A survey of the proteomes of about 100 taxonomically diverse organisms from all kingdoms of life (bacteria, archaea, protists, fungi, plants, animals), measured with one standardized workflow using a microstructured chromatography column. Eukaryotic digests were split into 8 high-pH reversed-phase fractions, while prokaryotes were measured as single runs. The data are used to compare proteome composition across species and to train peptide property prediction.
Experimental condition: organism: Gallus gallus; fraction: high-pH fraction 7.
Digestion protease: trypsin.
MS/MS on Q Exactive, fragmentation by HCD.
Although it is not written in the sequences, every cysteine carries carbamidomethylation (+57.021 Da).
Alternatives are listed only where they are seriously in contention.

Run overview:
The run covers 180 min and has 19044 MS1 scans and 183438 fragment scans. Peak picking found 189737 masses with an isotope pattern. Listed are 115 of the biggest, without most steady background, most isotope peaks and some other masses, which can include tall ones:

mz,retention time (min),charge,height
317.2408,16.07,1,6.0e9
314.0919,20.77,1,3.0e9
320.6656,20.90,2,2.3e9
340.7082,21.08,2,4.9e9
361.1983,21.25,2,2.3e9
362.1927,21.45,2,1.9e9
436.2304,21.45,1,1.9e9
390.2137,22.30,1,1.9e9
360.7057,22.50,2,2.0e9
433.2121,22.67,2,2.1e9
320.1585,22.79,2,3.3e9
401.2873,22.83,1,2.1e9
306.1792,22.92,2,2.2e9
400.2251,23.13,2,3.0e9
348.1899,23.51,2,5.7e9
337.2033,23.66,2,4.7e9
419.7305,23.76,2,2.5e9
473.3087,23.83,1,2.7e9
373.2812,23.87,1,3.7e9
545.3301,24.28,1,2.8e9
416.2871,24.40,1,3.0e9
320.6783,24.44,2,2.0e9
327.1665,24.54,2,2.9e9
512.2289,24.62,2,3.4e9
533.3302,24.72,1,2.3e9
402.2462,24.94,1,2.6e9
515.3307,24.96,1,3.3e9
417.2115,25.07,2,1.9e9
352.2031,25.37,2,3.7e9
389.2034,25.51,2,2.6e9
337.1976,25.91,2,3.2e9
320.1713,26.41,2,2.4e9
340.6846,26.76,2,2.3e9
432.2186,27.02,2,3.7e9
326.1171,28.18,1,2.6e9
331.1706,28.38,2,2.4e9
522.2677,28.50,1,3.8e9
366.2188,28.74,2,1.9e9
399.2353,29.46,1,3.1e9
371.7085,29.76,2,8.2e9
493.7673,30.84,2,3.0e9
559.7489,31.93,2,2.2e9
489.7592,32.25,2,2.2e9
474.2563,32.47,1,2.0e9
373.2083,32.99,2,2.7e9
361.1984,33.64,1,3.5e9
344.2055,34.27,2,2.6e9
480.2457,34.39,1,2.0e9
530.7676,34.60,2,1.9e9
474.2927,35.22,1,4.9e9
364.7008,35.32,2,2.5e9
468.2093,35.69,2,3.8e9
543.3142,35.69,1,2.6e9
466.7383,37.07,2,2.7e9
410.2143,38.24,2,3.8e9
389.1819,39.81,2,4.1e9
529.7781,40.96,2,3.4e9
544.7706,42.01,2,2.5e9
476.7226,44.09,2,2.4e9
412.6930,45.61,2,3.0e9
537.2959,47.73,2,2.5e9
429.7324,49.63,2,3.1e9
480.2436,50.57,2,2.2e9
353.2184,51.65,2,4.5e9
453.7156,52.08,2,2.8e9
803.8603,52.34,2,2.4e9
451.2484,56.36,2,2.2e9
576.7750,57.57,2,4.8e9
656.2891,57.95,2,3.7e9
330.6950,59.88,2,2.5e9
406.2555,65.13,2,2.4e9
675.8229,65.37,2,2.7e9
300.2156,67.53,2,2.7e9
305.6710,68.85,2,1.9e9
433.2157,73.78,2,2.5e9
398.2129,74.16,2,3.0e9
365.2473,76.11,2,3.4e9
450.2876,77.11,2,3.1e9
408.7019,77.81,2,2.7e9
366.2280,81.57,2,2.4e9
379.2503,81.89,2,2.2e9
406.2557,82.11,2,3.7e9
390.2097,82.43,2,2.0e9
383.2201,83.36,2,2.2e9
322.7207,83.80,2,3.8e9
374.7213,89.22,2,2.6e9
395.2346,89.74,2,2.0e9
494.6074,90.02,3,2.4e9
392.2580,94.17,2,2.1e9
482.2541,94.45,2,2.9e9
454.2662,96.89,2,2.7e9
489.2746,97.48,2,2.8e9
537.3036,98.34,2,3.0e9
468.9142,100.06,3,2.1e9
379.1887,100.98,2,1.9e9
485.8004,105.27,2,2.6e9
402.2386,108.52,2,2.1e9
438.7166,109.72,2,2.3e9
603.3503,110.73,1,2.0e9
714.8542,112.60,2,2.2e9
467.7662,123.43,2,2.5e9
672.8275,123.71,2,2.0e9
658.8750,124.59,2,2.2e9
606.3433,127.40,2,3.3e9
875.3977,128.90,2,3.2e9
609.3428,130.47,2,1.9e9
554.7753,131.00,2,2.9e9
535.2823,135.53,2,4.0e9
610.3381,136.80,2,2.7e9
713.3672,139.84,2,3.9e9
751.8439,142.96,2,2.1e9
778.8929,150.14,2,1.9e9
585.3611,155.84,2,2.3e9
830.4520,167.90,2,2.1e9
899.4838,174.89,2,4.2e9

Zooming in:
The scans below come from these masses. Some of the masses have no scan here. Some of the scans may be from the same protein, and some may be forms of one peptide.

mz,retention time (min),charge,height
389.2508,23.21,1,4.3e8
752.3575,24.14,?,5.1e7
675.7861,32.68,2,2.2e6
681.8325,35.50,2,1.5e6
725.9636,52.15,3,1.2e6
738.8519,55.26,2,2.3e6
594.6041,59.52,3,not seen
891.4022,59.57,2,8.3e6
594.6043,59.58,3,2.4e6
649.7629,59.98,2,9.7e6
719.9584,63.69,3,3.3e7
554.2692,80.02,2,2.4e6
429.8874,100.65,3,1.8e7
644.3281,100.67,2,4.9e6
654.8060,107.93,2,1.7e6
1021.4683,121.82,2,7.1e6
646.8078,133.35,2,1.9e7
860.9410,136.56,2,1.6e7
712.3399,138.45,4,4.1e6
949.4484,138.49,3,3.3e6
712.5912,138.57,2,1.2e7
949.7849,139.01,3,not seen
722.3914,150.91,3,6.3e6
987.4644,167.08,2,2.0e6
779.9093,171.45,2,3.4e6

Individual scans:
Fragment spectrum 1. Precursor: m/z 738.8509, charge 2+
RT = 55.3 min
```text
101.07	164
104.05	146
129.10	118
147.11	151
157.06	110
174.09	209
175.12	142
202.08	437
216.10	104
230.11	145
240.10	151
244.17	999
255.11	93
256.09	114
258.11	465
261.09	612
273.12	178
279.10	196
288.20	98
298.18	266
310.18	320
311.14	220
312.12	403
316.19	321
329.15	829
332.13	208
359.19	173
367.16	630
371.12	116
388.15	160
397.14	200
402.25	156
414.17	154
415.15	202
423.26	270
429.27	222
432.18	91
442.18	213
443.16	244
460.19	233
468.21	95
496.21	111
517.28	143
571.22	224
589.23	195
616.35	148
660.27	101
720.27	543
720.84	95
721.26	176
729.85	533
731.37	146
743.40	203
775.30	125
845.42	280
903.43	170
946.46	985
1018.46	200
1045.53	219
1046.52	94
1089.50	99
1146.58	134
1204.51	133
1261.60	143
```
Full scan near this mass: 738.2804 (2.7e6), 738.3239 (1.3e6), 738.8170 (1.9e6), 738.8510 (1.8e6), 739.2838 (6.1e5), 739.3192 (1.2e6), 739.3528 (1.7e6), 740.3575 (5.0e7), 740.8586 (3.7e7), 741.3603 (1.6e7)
Peak annotations:
175.12 y1
402.25 y3
517.28 y4
616.35 y5
731.37 y6
845.42 y7
946.46 y8
1045.53 y9
1146.58 y10
1261.60 y11
216.10 b2
432.18 b4
414.17 b4-H2O
415.15 b4-NH3
101.07 a1
729.85 parent-H2O++
329.15 int NDV
First choice: QSDTVTNDVDVQR
Probability: 99%
Other candidates: none in contention
Protein: Serine/threonine-protein kinase MRCK beta (CDC42BPB, A0A8V0YK18)

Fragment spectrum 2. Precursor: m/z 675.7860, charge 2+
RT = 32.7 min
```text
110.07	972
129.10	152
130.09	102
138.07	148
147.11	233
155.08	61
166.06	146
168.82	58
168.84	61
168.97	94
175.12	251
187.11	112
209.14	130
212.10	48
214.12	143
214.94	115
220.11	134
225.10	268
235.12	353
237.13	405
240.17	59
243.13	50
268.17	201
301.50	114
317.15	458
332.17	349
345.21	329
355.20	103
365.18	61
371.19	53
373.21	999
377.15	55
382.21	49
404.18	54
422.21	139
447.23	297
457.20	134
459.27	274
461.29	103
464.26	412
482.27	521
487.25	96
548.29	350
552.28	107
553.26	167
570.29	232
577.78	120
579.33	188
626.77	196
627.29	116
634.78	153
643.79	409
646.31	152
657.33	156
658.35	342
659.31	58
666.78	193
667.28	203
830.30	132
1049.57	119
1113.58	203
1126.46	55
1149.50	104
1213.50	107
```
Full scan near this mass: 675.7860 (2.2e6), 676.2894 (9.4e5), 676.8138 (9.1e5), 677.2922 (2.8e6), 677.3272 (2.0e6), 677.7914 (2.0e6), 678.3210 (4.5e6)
Peak annotations:
147.11 y1
365.18 y3
422.21 y4
1126.46 y10
1213.50 y11
225.10 b2
830.30 b7
129.10 y1-H2O
130.09 y1-NH3
1149.50 y11-CH4SO
643.79 parent-CH4SO++
666.78 parent-H2O++
667.28 parent-NH3++
110.07 immonium H
First choice: HSEM[Oxidation]EEAVGSMK
Probability: 99%
Other candidates: none in contention
Protein: Serine/threonine-protein kinase MRCK beta (CDC42BPB, A0A8V0YK18)

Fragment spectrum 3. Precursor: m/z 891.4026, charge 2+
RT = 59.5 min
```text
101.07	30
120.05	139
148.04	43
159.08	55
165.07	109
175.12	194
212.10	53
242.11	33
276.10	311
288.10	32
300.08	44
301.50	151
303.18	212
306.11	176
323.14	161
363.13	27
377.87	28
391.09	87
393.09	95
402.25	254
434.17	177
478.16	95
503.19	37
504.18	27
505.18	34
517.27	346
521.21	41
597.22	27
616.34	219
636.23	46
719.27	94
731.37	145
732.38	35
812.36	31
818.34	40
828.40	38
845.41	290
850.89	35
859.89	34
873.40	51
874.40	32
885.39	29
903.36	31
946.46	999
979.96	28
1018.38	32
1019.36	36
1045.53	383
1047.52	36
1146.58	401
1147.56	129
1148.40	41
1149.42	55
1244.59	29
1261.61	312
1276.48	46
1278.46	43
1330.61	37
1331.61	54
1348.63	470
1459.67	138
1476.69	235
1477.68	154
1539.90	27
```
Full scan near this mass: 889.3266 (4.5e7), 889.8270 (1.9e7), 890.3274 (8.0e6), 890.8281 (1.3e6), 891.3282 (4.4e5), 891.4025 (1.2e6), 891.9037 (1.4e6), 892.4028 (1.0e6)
Relative to scan 1, the neutral mass is about 305.10 Da heavier. Shared peaks include that scan's y4, y5, y6, y7, y8, y9, y10 and y11. Shifted by that mass: that scan's b2 to 521.21 (b5 here).
Peak annotations:
175.12 y1
303.18 y2
402.25 y3
517.27 y4
616.34 y5
731.37 y6
845.41 y7
946.46 y8
1045.53 y9
1146.58 y10
1261.61 y11
1348.63 y12
1476.69 y13
812.36 y14++
159.08 b2
306.11 b3
434.17 b4
521.21 b5
636.23 b6
1244.59 y11-NH3
1330.61 y12-H2O
1331.61 y12-NH3
1459.67 y13-NH3
242.11 b3-CH4SO
288.10 b3-H2O
503.19 b5-H2O
504.18 b5-NH3
719.27 b7-H2O
818.34 b8-H2O
276.10 int M[Oxidation]Q
363.13 int M[Oxidation]QS
478.16 int M[Oxidation]QSD
101.07 immonium Q
First choice: SAM[Oxidation]QSDTVTNDVDVQR
Probability: 99%
Other candidates: none in contention
Protein: Serine/threonine-protein kinase MRCK beta (CDC42BPB, A0A8V0YK18)

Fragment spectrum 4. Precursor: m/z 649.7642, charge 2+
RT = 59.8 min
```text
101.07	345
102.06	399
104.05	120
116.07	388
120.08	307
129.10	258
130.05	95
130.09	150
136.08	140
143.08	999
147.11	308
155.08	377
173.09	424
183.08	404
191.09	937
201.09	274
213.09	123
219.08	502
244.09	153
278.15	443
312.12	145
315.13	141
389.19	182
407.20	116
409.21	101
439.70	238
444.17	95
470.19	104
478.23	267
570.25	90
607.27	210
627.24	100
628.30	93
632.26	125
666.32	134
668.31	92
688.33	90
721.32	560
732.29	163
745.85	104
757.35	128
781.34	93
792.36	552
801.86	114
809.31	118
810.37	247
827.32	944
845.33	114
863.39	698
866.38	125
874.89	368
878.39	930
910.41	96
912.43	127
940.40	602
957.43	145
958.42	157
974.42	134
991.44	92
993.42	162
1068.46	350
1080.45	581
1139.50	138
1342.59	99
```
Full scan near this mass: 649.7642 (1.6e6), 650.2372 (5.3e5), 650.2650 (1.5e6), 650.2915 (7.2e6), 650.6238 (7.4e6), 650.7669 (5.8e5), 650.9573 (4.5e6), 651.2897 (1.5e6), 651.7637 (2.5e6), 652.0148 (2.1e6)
Peak annotations:
147.11 y1
409.21 y3
781.34 y6
878.39 y7
439.70 y7++
993.42 y8
1080.45 y9
219.08 b2
129.10 y1-H2O
130.09 y1-NH3
191.09 a2
470.19 int PDQE
732.29 int PDQEFD
101.07 immonium Q
102.06 immonium E
104.05 immonium M
120.08 immonium F
First choice: SMSDPDQEFDK
Probability: 99%
Other candidates: none in contention
Protein: Serine/threonine-protein kinase MRCK beta (CDC42BPB, A0A8V0YK18)
Probably mixed in: EAEEDRDLQAANEAEMK, charge 3, m/z 650.29; its peaks: b2 201.09, y2 278.15, y3 407.20, y4 478.23, y5 607.27, y6 721.32, y7 792.36, b7 845.33, y8 863.39, b8 958.42, b12 1342.59

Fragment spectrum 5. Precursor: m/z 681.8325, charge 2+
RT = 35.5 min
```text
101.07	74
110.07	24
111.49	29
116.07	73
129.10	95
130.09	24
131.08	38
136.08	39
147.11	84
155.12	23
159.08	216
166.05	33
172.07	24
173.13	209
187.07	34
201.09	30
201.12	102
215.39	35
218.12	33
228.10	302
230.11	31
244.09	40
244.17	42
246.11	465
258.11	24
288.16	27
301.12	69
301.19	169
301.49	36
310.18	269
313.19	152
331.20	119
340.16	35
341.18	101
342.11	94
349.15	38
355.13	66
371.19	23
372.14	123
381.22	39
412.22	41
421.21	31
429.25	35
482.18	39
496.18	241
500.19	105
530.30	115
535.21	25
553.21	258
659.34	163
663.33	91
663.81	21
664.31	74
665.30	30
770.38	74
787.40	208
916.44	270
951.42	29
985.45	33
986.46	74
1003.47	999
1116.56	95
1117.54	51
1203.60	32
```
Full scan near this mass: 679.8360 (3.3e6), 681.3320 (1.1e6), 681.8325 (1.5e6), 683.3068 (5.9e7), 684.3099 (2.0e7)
Peak annotations:
147.11 y1
244.17 y2
301.19 y3
429.25 y4
530.30 y5
659.34 y6
787.40 y7
916.44 y8
1003.47 y9
1116.56 y10
1203.60 y11
159.08 b2
246.11 b3
129.10 y1-H2O
130.09 y1-NH3
412.22 y4-NH3
770.38 y7-NH3
985.45 y9-H2O
986.46 y9-NH3
228.10 b3-H2O
341.18 b4-H2O
131.08 a2
218.12 a3
173.13 int SI-CO
201.12 int SI
230.11 int TQ
258.11 int EQ
288.16 int SIS
101.07 immonium Q
First choice: TGSISEQETQGPK via the M+1 peak
Probability: 99%
Other candidates: none in contention
Protein: Serine/threonine-protein kinase MRCK beta (CDC42BPB, A0A8V0YK18)

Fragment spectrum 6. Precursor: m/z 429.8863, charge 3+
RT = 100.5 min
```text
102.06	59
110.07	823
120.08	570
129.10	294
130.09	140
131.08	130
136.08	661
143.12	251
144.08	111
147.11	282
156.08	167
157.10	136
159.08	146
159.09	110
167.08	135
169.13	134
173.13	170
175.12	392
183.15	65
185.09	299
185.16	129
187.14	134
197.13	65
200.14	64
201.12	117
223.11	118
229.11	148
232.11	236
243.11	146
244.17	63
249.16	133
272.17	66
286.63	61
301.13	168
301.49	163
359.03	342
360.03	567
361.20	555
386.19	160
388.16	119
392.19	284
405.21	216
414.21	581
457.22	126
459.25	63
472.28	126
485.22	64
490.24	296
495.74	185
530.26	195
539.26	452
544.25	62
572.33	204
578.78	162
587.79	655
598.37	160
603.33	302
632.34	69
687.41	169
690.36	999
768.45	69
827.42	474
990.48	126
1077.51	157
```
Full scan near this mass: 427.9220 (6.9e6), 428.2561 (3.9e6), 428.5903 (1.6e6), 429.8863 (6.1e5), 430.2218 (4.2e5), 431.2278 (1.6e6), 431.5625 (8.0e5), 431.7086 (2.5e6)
Peak annotations:
175.12 y1
361.20 y2
490.24 y3
603.33 y4
690.36 y5
827.42 y6
414.21 y6++
990.48 y7
495.74 y7++
1077.51 y8
539.26 y8++
587.79 y9++
392.19 y9+++
405.21 y6-H2O++
530.26 y8-H2O++
578.78 y9-H2O++
183.15 a2
157.10 int PS-CO
167.08 int PS-H2O
173.13 int SL-CO
185.09 int PS
201.12 int SL
301.13 int YH
388.16 int SYH
485.22 int PSYH
102.06 immonium E
110.07 immonium H
136.08 immonium Y
159.09 immonium W
First choice: LPSYHSLEWR
Probability: 99%
Other candidates: none in contention
Protein: COMM domain-containing protein 2 (Commd2, Q8BXC6, Mus musculus)

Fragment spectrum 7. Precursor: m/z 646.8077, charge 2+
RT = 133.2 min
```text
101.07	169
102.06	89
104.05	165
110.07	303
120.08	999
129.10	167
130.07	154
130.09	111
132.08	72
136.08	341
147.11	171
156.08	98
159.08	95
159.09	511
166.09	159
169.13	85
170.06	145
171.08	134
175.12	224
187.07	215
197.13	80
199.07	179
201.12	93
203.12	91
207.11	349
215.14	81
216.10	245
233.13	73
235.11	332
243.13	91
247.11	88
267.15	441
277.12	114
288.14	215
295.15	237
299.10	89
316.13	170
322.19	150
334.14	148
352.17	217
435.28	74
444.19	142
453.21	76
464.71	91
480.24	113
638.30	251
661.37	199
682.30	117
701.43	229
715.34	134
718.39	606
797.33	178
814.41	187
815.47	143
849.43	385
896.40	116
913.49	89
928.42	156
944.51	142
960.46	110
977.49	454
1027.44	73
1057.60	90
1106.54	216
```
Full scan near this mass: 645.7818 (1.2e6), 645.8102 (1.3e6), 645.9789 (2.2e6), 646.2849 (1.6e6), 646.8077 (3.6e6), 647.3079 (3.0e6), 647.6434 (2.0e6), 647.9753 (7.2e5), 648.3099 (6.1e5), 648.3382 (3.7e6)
Peak annotations:
175.12 y1
322.19 y2
435.28 y3
661.37 y5
718.39 y6
849.43 y7
977.49 y8
1106.54 y9
316.13 b2
444.19 b3
960.46 y8-NH3
480.24 y8-H2O++
288.14 a2
638.30 parent-NH3++
215.14 int EL-CO
243.13 int EL
101.07 immonium Q
102.06 immonium E
104.05 immonium M
120.08 immonium F
159.09 immonium W
First choice: WEQMGPELFR
Probability: 99%
Other candidates: none in contention
Protein: Probable proline--tRNA ligase, mitochondrial (TTC4, A0A8V0ZXU5)

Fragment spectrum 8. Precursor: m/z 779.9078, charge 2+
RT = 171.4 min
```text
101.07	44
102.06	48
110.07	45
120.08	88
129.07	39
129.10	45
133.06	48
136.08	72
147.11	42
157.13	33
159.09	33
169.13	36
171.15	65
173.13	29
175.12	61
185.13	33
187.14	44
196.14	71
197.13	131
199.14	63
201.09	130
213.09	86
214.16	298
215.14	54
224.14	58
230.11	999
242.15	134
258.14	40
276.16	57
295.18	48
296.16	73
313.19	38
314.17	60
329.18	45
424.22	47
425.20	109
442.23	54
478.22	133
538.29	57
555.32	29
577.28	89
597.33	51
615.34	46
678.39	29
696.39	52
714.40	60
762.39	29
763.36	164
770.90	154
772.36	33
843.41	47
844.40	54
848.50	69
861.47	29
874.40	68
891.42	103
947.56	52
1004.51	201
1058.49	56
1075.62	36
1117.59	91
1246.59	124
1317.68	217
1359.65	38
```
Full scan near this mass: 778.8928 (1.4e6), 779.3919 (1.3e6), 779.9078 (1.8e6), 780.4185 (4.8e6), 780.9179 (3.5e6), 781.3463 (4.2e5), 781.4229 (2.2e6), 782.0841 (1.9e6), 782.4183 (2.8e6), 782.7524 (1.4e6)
Peak annotations:
147.11 y1
276.16 y2
478.22 y4
577.28 y5
763.36 y6
891.42 y7
1004.51 y8
1117.59 y9
1317.68 y11
242.15 b2
313.19 b3
442.23 b4
555.32 b5
129.10 y1-H2O
258.14 y2-H2O
874.40 y7-NH3
224.14 b2-H2O
295.18 b3-H2O
296.16 b3-NH3
424.22 b4-H2O
425.20 b4-NH3
538.29 b5-NH3
101.07 a1
214.16 a2
770.90 parent-H2O++
157.13 int IA-CO
185.13 int IA
201.09 int AE
314.17 int IAE
102.06 immonium E
159.09 immonium W
First choice: QIAEIIQWVSDEK
Probability: 99%
Other candidates: none in contention
Protein: Serine/threonine-protein kinase MRCK beta (CDC42BPB, A0A8V0YK18)

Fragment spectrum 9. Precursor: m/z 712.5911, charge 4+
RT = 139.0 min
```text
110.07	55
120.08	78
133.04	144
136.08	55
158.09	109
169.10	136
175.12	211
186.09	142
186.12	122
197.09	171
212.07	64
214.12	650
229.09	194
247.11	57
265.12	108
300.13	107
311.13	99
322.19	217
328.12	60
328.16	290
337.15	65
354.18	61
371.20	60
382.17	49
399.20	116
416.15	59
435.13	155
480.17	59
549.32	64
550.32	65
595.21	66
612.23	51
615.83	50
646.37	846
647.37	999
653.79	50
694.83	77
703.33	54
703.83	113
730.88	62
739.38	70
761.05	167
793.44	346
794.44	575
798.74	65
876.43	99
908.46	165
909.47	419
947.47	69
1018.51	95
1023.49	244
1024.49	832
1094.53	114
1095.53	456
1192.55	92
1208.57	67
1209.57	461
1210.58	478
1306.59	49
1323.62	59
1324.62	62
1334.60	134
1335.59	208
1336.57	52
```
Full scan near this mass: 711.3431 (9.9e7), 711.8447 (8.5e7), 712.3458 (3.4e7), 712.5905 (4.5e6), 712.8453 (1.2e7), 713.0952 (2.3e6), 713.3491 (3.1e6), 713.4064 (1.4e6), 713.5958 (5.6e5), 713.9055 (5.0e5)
Peak annotations:
175.12 y1
739.38 y6
876.43 y7
947.47 y8
1018.51 y9
615.83 y11++
730.88 y13++
761.05 y21+++
798.74 y22+++
703.33 b19+++
158.09 y1-NH3
435.13 b3-H2O
265.12 a2
110.07 immonium H
133.04 immonium C(cam)
136.08 immonium Y
First choice: EYCLGPTHEEAVTELVAAHSNLSYR via the M+1 peak
Probability: 90%
Other candidates: none in contention
Protein: Probable proline--tRNA ligase, mitochondrial (TTC4, A0A8V0ZXU5)

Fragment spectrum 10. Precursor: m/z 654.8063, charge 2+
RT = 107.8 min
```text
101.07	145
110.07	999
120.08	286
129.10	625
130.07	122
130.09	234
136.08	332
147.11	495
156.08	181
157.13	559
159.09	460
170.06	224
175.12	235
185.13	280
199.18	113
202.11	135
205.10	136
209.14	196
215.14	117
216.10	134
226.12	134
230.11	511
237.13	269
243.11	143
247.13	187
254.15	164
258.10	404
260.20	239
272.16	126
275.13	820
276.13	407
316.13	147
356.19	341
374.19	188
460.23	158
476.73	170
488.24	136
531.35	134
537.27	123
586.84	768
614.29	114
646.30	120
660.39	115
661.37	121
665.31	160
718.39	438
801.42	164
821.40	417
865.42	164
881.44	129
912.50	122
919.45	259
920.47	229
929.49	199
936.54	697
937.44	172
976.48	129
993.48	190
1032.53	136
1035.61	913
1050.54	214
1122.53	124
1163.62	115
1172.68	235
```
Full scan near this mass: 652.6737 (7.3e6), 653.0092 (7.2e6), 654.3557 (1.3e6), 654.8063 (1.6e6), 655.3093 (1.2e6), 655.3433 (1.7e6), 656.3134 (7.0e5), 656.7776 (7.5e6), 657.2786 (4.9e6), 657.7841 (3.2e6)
Relative to scan 7, the neutral mass is about 16.00 Da heavier. Shared peaks include scan 7's b2, y1, y5 and y6. Shifted by that mass: that scan's y7 to 865.42, y8 to 993.48, y9 to 1122.53.
Peak annotations:
175.12 y1
661.37 y5
718.39 y6
865.42 y7
993.48 y8
1122.53 y9
316.13 b2
488.24 y8-H2O++
646.30 parent-NH3++
101.07 immonium Q
120.08 immonium F
159.09 immonium W
First choice: WEQM[Oxidation]GPELFR
Probability: 90%
Other candidates: none in contention
Protein: Probable proline--tRNA ligase, mitochondrial (TTC4, A0A8V0ZXU5)
Probably mixed in: GFALVGVGSEASSK, charge 2, m/z 654.84; its peaks: y1 147.11, b2 205.10, b3 276.13, y7 665.31, y9 821.40, y10 920.47

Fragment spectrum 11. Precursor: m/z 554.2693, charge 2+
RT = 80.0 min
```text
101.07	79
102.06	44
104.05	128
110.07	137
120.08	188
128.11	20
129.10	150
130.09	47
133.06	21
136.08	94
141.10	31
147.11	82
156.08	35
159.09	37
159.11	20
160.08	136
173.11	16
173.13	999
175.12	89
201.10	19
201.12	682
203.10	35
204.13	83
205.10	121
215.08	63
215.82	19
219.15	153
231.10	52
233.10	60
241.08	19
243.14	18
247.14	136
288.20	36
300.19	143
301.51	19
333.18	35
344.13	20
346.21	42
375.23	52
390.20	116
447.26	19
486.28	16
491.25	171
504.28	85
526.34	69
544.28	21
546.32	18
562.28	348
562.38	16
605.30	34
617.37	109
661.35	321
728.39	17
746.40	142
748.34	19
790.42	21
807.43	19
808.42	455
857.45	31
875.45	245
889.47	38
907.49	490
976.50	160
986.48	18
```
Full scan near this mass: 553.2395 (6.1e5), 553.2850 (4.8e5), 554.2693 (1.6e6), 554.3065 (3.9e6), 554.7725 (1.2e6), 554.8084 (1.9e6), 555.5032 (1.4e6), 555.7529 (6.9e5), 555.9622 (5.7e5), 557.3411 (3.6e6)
Peak annotations:
175.12 y1
288.20 y2
375.23 y3
504.28 y4
617.37 y5
746.40 y6
875.45 y7
976.50 y8
233.10 b2
728.39 y6-H2O
215.08 b2-H2O
344.13 b3-H2O
205.10 a2
102.06 immonium E
104.05 immonium M
First choice: MTEELESLR
Probability: 99%
Other candidates: none in contention
Protein: Serine/threonine-protein kinase MRCK beta (CDC42BPB, A0A8V0YK18)
Probably mixed in: TVVFVATGEGK, charge 2, m/z 554.31; its peaks: y1 147.11, b2 201.12, y2 204.13, b3 300.19, y3 333.18, y4 390.20, b4 447.26, y5 491.25, y6 562.28, y7 661.35, y8 808.42, y9 907.49

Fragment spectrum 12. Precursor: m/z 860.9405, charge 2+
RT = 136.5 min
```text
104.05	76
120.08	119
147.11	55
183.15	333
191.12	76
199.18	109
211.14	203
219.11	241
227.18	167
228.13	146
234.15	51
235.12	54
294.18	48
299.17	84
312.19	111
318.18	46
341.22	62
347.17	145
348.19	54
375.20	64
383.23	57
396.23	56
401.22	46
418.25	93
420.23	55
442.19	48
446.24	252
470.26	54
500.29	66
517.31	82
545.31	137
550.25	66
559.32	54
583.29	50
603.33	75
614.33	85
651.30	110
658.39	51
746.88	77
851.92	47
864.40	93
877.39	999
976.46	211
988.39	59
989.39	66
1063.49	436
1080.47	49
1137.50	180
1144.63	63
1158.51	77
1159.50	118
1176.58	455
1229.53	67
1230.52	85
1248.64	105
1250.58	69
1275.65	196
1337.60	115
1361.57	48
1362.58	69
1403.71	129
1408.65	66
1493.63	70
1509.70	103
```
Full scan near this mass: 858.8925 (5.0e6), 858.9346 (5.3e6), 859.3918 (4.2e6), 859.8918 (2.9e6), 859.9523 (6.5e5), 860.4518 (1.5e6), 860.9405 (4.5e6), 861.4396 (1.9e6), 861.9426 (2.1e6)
Peak annotations:
147.11 y1
234.15 y2
348.19 y3
550.25 y5
651.30 y6
877.39 y8
976.46 y9
1063.49 y10
1176.58 y11
1275.65 y12
1403.71 y14
219.11 b2
318.18 b3
375.20 b4
446.24 b5
545.31 b6
658.39 b7
191.12 a2
418.25 a5
517.31 a6
228.13 int AVG
299.17 int AVGA
341.22 int GAVL
120.08 immonium F
First choice: FAVGAVLSVPETSDNSK
Probability: 99%
Other candidates: none in contention
Protein: Serine/threonine-protein kinase MRCK beta (CDC42BPB, A0A8V0YK18)

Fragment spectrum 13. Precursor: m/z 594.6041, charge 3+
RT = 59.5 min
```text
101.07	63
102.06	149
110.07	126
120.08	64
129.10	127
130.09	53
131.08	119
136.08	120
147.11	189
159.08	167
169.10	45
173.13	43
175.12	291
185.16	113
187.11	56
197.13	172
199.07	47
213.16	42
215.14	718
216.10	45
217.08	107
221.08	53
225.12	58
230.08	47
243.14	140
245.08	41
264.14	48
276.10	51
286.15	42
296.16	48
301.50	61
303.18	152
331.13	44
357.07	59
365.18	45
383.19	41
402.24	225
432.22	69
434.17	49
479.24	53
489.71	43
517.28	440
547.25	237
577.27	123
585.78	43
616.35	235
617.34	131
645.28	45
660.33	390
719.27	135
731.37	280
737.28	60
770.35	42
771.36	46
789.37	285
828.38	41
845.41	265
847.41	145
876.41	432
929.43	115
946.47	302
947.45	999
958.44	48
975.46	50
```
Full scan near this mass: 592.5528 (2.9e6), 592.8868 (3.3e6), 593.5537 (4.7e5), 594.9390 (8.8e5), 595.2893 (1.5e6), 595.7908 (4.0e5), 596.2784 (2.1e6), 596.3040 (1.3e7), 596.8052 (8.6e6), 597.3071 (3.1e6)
The same neutral mass as scan 3, in a different charge state and at about the same time. Recurring here: scan 3's y1, y2, y3, y4, y5, y6, y7 and y8.
Peak annotations:
175.12 y1
303.18 y2
402.24 y3
517.28 y4
616.35 y5
731.37 y6
845.41 y7
946.47 y8
159.08 b2
434.17 b4
737.28 b7
286.15 y2-NH3
828.38 y7-NH3
929.43 y8-NH3
719.27 b7-H2O
131.08 a2
331.13 int QSD
101.07 immonium Q
First choice: SAM[Oxidation]QSDTVTNDVDVQR
Probability: 99%
Other candidates: none in contention
Protein: Serine/threonine-protein kinase MRCK beta (CDC42BPB, A0A8V0YK18)
Probably mixed in: EIASELDEQR, charge 2, m/z 595.29; its peaks: b2 243.14, y3 432.22, y4 547.25, y5 660.33, y6 789.37, y7 876.41, y8 947.45

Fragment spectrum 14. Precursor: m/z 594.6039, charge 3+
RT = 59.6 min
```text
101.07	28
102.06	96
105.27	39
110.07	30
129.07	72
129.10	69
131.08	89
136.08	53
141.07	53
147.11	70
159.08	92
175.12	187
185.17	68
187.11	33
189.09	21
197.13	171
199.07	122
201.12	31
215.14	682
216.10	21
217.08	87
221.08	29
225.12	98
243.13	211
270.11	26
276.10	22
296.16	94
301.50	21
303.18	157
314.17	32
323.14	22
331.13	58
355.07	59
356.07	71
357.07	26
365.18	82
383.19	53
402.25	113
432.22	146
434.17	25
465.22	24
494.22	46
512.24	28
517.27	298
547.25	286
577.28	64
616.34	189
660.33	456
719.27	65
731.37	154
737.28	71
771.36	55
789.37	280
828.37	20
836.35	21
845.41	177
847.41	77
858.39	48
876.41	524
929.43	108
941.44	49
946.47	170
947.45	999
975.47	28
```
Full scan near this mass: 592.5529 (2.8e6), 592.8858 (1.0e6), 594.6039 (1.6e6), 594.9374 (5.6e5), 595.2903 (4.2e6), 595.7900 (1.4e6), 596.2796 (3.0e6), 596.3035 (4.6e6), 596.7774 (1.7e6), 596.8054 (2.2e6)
The same precursor as scan 13 and at about the same time. Shared peaks include that scan's y1, y2, y3, y4, y5, y6, y7 and y8.
Peak annotations:
175.12 y1
303.18 y2
402.25 y3
517.27 y4
616.34 y5
731.37 y6
845.41 y7
946.47 y8
159.08 b2
434.17 b4
737.28 b7
836.35 b8
929.43 y8-NH3
465.22 y8-NH3++
141.07 b2-H2O
719.27 b7-H2O
131.08 a2
331.13 int QSD
101.07 immonium Q
First choice: SAM[Oxidation]QSDTVTNDVDVQR
Probability: 99%
Other candidates: none in contention
Protein: Serine/threonine-protein kinase MRCK beta (CDC42BPB, A0A8V0YK18)
Probably mixed in: EIASELDEQR, charge 2, m/z 595.29; its peaks: b2 243.13, b3 314.17, y3 432.22, y4 547.25, y5 660.33, y6 789.37, y7 876.41, y8 947.45

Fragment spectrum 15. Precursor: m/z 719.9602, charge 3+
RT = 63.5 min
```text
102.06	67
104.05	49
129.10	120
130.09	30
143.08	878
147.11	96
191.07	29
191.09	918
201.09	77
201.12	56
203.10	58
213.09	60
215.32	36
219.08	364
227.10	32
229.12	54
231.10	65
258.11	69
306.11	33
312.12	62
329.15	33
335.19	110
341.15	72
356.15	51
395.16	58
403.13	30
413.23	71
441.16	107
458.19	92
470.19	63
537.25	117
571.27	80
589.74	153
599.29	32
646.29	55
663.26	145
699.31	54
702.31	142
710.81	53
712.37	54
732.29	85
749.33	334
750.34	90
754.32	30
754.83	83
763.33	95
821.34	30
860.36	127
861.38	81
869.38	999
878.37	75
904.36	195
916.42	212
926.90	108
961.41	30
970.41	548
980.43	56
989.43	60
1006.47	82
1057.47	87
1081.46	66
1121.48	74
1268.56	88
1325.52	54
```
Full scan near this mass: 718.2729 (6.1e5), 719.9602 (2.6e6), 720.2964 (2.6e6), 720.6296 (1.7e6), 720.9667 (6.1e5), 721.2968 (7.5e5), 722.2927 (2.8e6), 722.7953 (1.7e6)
Relative to scan 4, this peptide measures about 859.34 Da heavier. The peaks in common include that scan's b2 and y1. Moved by the same mass, divided by the ion's charge: scan 4's y3 to 1268.56 (y11 here), y7++ to 869.38 (y15++ here).
Peak annotations:
147.11 y1
335.19 y3
537.25 y5
749.33 y7
878.37 y8
1006.47 y9
1121.48 y10
1268.56 y11
699.31 y12++
763.33 y13++
869.38 y15++
926.90 y16++
970.41 y17++
219.08 b2
306.11 b3
129.10 y1-H2O
130.09 y1-NH3
860.36 y8-H2O
754.32 y13-H2O++
754.83 y13-NH3++
961.41 y17-H2O++
403.13 b4-H2O
191.09 a2
213.09 int DP
227.10 int EP
258.11 int QE
341.15 int PDQ
470.19 int PDQE
732.29 int PDQEFD
102.06 immonium E
104.05 immonium M
First choice: SMSDPDQEFDKEPDSDSTK
Probability: 99%
Other candidates: none in contention
Protein: Serine/threonine-protein kinase MRCK beta (CDC42BPB, A0A8V0YK18)

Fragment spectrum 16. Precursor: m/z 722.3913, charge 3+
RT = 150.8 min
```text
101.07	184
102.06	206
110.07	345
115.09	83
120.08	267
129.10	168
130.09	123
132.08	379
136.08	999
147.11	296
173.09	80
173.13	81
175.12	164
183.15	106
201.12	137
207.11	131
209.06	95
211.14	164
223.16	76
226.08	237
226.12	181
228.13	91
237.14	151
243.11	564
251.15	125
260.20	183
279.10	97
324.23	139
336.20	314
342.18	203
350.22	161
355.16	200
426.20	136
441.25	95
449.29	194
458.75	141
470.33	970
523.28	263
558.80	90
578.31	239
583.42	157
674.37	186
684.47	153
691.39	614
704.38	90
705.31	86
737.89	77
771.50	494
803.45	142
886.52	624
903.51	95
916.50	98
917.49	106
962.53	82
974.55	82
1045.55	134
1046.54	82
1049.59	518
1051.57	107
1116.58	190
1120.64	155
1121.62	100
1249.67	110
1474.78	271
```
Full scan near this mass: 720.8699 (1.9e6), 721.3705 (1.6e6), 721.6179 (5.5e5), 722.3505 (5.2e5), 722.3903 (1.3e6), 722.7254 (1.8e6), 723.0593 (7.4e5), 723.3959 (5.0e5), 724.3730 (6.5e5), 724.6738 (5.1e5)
Peak annotations:
147.11 y1
260.20 y2
470.33 y4
583.42 y5
684.47 y6
771.50 y7
886.52 y8
1049.59 y9
1120.64 y10
1249.67 y11
1474.78 y13
737.89 y13++
243.11 b2
342.18 b3
441.25 b4
578.31 b5
691.39 b6
916.50 b8
458.75 b8++
1045.55 b9
523.28 b9++
1116.58 b10
558.80 b10++
129.10 y1-H2O
130.09 y1-NH3
903.51 y16-H2O++
226.08 b2-NH3
674.37 b6-NH3
183.15 int IP-CO
211.14 int IP
223.16 int HI-CO
226.12 int PQ
228.13 int QV
237.14 int VH
251.15 int HI
279.10 int YD
324.23 int LPL
336.20 int VVH
350.22 int VHI
355.16 int PQE
426.20 int PQEA
449.29 int VVHI
101.07 immonium Q
102.06 immonium E
110.07 immonium H
136.08 immonium Y
First choice: NQVVHIPQEAYDSTLPLIK
Probability: 99%
Other candidates: none in contention
Protein: Serine/threonine-protein kinase MRCK beta (CDC42BPB, A0A8V0YK18)

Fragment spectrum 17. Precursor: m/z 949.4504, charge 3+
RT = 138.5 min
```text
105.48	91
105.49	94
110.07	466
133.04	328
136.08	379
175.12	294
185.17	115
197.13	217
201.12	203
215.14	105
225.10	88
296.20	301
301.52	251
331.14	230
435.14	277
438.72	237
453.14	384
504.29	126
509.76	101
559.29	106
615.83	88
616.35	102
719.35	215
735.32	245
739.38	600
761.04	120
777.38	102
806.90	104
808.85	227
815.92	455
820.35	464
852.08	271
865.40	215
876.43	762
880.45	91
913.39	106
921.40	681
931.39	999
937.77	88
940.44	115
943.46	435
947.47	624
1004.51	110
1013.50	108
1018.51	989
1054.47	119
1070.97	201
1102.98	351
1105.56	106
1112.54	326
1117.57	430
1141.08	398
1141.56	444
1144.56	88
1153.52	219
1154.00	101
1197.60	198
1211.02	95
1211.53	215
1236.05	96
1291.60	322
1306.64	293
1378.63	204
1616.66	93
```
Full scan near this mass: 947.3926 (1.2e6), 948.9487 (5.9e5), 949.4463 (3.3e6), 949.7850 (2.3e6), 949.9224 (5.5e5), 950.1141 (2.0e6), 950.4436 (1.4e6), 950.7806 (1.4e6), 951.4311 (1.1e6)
Peak annotations:
175.12 y1
739.38 y6
876.43 y7
438.72 y7++
947.47 y8
1018.51 y9
509.76 y9++
1117.57 y10
559.29 y10++
615.83 y11++
815.92 y15++
880.45 y16++
1013.50 y18++
1112.54 y20++
1141.08 y21++
1197.60 y22++
453.14 b3
808.85 b14++
865.40 b15++
1004.51 y18-H2O++
435.14 b3-H2O
735.32 b13-H2O++
943.46 parent-H2O+++
201.12 int VT
225.10 int HS
331.14 int CLG
110.07 immonium H
133.04 immonium C(cam)
136.08 immonium Y
First choice: EYCLGPTHEEAVTELVAAHSNLSYR
Probability: 99%
Other candidates: none in contention
Protein: Probable proline--tRNA ligase, mitochondrial (TTC4, A0A8V0ZXU5)

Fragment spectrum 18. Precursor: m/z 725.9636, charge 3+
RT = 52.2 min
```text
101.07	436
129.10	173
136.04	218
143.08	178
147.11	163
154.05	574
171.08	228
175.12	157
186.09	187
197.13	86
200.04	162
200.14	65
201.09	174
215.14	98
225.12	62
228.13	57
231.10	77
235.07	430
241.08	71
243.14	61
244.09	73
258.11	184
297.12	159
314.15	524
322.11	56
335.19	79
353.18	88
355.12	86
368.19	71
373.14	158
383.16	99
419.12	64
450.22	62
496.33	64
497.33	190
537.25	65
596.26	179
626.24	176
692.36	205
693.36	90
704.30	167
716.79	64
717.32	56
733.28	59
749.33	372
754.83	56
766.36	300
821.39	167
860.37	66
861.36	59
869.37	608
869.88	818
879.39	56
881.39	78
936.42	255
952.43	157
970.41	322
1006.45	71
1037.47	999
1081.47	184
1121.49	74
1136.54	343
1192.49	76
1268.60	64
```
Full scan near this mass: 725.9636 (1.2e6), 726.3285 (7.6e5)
Peak annotations:
147.11 y1
335.19 y3
450.22 y4
537.25 y5
749.33 y7
1121.49 y10
869.37 y15++
970.41 y17++
235.07 b2
322.11 b3
129.10 y1-H2O
860.37 y8-H2O
861.36 y8-NH3
754.83 y13-NH3++
171.08 b2-CH4SO
258.11 b3-CH4SO
373.14 b4-CH4SO
419.12 b4-H2O
101.07 immonium Q
869.88 y15++ M+1
First choice: SM[Oxidation]SDPDQEFDKEPDSDSTK via the M+2 peak
Probability: 99%
Other candidates: none in contention
Protein: Serine/threonine-protein kinase MRCK beta (CDC42BPB, A0A8V0YK18)

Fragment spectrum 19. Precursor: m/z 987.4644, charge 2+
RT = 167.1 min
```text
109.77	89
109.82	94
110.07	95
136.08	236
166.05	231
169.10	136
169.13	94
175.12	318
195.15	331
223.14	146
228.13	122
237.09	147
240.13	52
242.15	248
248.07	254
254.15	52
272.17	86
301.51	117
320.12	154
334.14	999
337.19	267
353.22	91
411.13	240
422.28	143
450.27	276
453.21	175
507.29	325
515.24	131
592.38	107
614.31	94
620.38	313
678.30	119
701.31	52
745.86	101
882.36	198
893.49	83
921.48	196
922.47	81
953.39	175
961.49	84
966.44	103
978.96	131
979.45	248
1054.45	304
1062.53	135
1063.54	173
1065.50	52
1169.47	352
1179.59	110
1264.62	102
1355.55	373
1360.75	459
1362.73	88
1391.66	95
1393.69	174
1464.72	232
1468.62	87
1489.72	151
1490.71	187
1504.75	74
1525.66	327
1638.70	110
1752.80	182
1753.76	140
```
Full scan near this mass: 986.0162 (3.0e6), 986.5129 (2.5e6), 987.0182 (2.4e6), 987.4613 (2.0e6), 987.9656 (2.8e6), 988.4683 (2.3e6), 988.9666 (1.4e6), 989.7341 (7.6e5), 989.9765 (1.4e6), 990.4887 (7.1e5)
Peak annotations: none made
First choice: not identified

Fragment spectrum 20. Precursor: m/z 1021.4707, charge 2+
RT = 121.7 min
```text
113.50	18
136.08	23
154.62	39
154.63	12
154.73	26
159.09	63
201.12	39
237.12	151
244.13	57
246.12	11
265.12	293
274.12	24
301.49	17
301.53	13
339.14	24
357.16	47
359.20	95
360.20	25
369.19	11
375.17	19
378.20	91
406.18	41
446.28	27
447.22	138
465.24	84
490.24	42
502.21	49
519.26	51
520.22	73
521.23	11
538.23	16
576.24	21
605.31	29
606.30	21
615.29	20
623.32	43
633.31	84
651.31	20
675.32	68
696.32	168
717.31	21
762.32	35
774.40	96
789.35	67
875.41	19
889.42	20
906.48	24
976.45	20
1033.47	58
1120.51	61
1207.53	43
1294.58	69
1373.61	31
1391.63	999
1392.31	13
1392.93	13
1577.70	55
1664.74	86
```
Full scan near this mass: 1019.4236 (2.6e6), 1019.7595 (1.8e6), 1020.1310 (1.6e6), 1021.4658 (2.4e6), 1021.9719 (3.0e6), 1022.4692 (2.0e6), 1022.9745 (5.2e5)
Peak annotations:
359.20 y3
490.24 y4
675.32 y7
774.40 y8
889.42 y9
976.45 y10
1033.47 y11
1120.51 y12
1207.53 y13
1294.58 y14
1391.63 y15
696.32 y15++
1577.70 y16
789.35 y16++
1664.74 y17
265.12 b2
378.20 b3
465.24 b4
651.31 b5
1373.61 y15-H2O
447.22 b4-H2O
633.31 b5-H2O
237.12 a2
623.32 a5
201.12 int IS
246.12 int SW-CO
274.12 int SW
136.08 immonium Y
159.09 immonium W
First choice: TYISWPSSSGSDVGGAMPSR
Probability: 99%
Other candidates: none in contention
Protein: Serine/threonine-protein kinase MRCK beta (CDC42BPB, A0A8V0YK18)

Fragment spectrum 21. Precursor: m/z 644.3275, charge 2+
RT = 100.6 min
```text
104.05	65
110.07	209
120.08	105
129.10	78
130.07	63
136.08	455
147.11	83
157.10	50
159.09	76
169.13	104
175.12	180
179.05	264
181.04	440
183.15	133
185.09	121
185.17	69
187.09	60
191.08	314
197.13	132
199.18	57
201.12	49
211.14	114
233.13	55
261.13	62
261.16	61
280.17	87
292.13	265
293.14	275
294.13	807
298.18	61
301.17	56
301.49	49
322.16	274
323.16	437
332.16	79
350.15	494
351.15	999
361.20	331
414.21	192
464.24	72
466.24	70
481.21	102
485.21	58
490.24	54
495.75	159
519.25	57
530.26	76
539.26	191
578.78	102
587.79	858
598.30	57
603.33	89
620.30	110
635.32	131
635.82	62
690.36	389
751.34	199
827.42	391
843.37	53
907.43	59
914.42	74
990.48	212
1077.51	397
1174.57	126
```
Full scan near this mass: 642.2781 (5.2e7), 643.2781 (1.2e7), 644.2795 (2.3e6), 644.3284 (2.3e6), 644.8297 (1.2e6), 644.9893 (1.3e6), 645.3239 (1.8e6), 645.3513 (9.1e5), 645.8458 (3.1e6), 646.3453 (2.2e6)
The same neutral mass as scan 6, at another charge and at about the same time. Recurring here: that scan's y5, y6, y6++, y7, y7++, y8, y8++ and y9++.
Peak annotations:
175.12 y1
361.20 y2
490.24 y3
603.33 y4
690.36 y5
827.42 y6
414.21 y6++
990.48 y7
495.75 y7++
1077.51 y8
539.26 y8++
1174.57 y9
587.79 y9++
211.14 b2
298.18 b3
598.30 b5
530.26 y8-H2O++
578.78 y9-H2O++
280.17 b3-H2O
183.15 a2
635.32 parent-H2O++
635.82 parent-NH3++
157.10 int PS-CO
185.09 int PS
201.12 int SL
485.21 int PSYH
110.07 immonium H
136.08 immonium Y
159.09 immonium W
First choice: LPSYHSLEWR
Probability: 99%
Other candidates: none in contention
Protein: COMM domain-containing protein 2 (Commd2, Q8BXC6, Mus musculus)

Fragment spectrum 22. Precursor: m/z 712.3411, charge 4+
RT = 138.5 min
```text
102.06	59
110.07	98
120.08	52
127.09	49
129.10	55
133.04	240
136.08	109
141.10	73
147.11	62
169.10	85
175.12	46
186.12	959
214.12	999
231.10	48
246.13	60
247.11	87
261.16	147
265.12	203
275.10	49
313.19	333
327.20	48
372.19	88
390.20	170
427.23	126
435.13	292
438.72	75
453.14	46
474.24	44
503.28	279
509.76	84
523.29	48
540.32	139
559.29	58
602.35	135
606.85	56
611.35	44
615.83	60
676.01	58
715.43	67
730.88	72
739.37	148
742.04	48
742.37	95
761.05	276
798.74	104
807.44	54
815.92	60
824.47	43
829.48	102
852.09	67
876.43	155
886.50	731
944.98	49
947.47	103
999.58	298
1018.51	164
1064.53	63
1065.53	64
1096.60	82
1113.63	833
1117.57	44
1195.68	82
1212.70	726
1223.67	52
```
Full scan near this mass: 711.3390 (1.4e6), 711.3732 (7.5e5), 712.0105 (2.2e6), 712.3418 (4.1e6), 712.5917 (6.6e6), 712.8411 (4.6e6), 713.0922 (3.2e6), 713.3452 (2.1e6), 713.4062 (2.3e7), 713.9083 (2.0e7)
The same neutral mass as scan 17, in a different charge state and at about the same time. Recurring here: scan 17's y7, y7++, y8, y9, y9++, y10, y10++ and y11++.
Peak annotations:
175.12 y1
739.37 y6
876.43 y7
438.72 y7++
947.47 y8
474.24 y8++
1018.51 y9
509.76 y9++
1117.57 y10
559.29 y10++
615.83 y11++
730.88 y13++
944.98 y17++
676.01 y18+++
742.04 y20+++
761.05 y21+++
798.74 y22+++
852.09 y23+++
453.14 b3
275.10 b2-H2O
435.13 b3-H2O
102.06 a1
265.12 a2
110.07 immonium H
133.04 immonium C(cam)
136.08 immonium Y
742.37 y20+++ M+1
First choice: EYCLGPTHEEAVTELVAAHSNLSYR
Probability: 99%
Other candidates: none in contention
Protein: Probable proline--tRNA ligase, mitochondrial (TTC4, A0A8V0ZXU5)

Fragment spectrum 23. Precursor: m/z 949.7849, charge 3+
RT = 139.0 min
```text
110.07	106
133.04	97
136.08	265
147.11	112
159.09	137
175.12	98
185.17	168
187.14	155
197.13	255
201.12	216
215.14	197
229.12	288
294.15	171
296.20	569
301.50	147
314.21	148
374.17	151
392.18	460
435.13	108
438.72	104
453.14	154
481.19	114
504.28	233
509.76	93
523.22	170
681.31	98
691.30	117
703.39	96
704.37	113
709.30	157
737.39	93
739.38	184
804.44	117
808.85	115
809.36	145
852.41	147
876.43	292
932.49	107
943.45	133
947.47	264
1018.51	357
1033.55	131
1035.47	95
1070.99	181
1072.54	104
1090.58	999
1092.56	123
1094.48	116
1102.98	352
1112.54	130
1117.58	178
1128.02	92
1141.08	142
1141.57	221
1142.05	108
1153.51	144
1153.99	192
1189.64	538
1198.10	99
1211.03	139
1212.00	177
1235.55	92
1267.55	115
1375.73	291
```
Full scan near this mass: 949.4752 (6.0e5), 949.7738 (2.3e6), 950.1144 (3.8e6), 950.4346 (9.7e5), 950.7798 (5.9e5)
Peak annotations:
175.12 y1
739.38 y6
876.43 y7
438.72 y7++
947.47 y8
1018.51 y9
509.76 y9++
1117.58 y10
1112.54 y20++
1141.08 y21++
453.14 b3
808.85 b14++
435.13 b3-H2O
943.45 parent-H2O+++
110.07 immonium H
133.04 immonium C(cam)
136.08 immonium Y
809.36 b14++ M+1
First choice: EYCLGPTHEEAVTELVAAHSNLSYR via the M+1 peak
Probability: 90%
Other candidates: none in contention
Protein: Probable proline--tRNA ligase, mitochondrial (TTC4, A0A8V0ZXU5)

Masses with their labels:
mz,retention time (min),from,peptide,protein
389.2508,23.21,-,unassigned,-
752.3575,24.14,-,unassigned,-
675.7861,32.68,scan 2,HSEM[Oxidation]EEAVGSMK,CDC42BPB
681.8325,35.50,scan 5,TGSISEQETQGPK via the M+1 peak,CDC42BPB
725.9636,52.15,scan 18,SM[Oxidation]SDPDQEFDKEPDSDSTK via the M+2 peak,CDC42BPB
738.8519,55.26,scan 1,QSDTVTNDVDVQR,CDC42BPB
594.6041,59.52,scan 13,SAM[Oxidation]QSDTVTNDVDVQR,CDC42BPB
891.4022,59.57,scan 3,SAM[Oxidation]QSDTVTNDVDVQR,CDC42BPB
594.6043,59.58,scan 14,SAM[Oxidation]QSDTVTNDVDVQR,CDC42BPB
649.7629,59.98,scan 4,SMSDPDQEFDK,CDC42BPB
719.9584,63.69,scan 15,SMSDPDQEFDKEPDSDSTK,CDC42BPB
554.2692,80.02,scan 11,MTEELESLR,CDC42BPB
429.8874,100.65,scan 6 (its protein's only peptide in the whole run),LPSYHSLEWR,Commd2 (rests on one peptide)
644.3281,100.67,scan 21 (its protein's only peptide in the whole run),LPSYHSLEWR,Commd2 (rests on one peptide)
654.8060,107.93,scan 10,WEQM[Oxidation]GPELFR,TTC4
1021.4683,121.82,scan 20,TYISWPSSSGSDVGGAMPSR,CDC42BPB
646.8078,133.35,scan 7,WEQMGPELFR,TTC4
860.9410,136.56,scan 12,FAVGAVLSVPETSDNSK,CDC42BPB
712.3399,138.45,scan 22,EYCLGPTHEEAVTELVAAHSNLSYR,TTC4
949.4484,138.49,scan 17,EYCLGPTHEEAVTELVAAHSNLSYR,TTC4
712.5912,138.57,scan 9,EYCLGPTHEEAVTELVAAHSNLSYR via the M+1 peak,TTC4
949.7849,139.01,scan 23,EYCLGPTHEEAVTELVAAHSNLSYR via the M+1 peak,TTC4
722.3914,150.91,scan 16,NQVVHIPQEAYDSTLPLIK,CDC42BPB
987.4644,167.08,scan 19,unassigned,-
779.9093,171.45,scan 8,QIAEIIQWVSDEK,CDC42BPB

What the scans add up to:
- Scans 1, 2, 3, 4, 5, 8, 11, 12, 13, 14, 15, 16, 18 and 20: 11 peptides of Serine/threonine-protein kinase MRCK beta (CDC42BPB, A0A8V0YK18). These scans cover residues 418-433, 749-760, 818-830, 843-851, 969-981, 1229-1247, 1535-1551 and 1645-1683 of its 1719 residues.
- Scans 7, 9, 10, 17, 22 and 23: 2 peptides of Probable proline--tRNA ligase, mitochondrial (TTC4, A0A8V0ZXU5). These scans cover residues 129-138 and 146-170 of its 470 residues.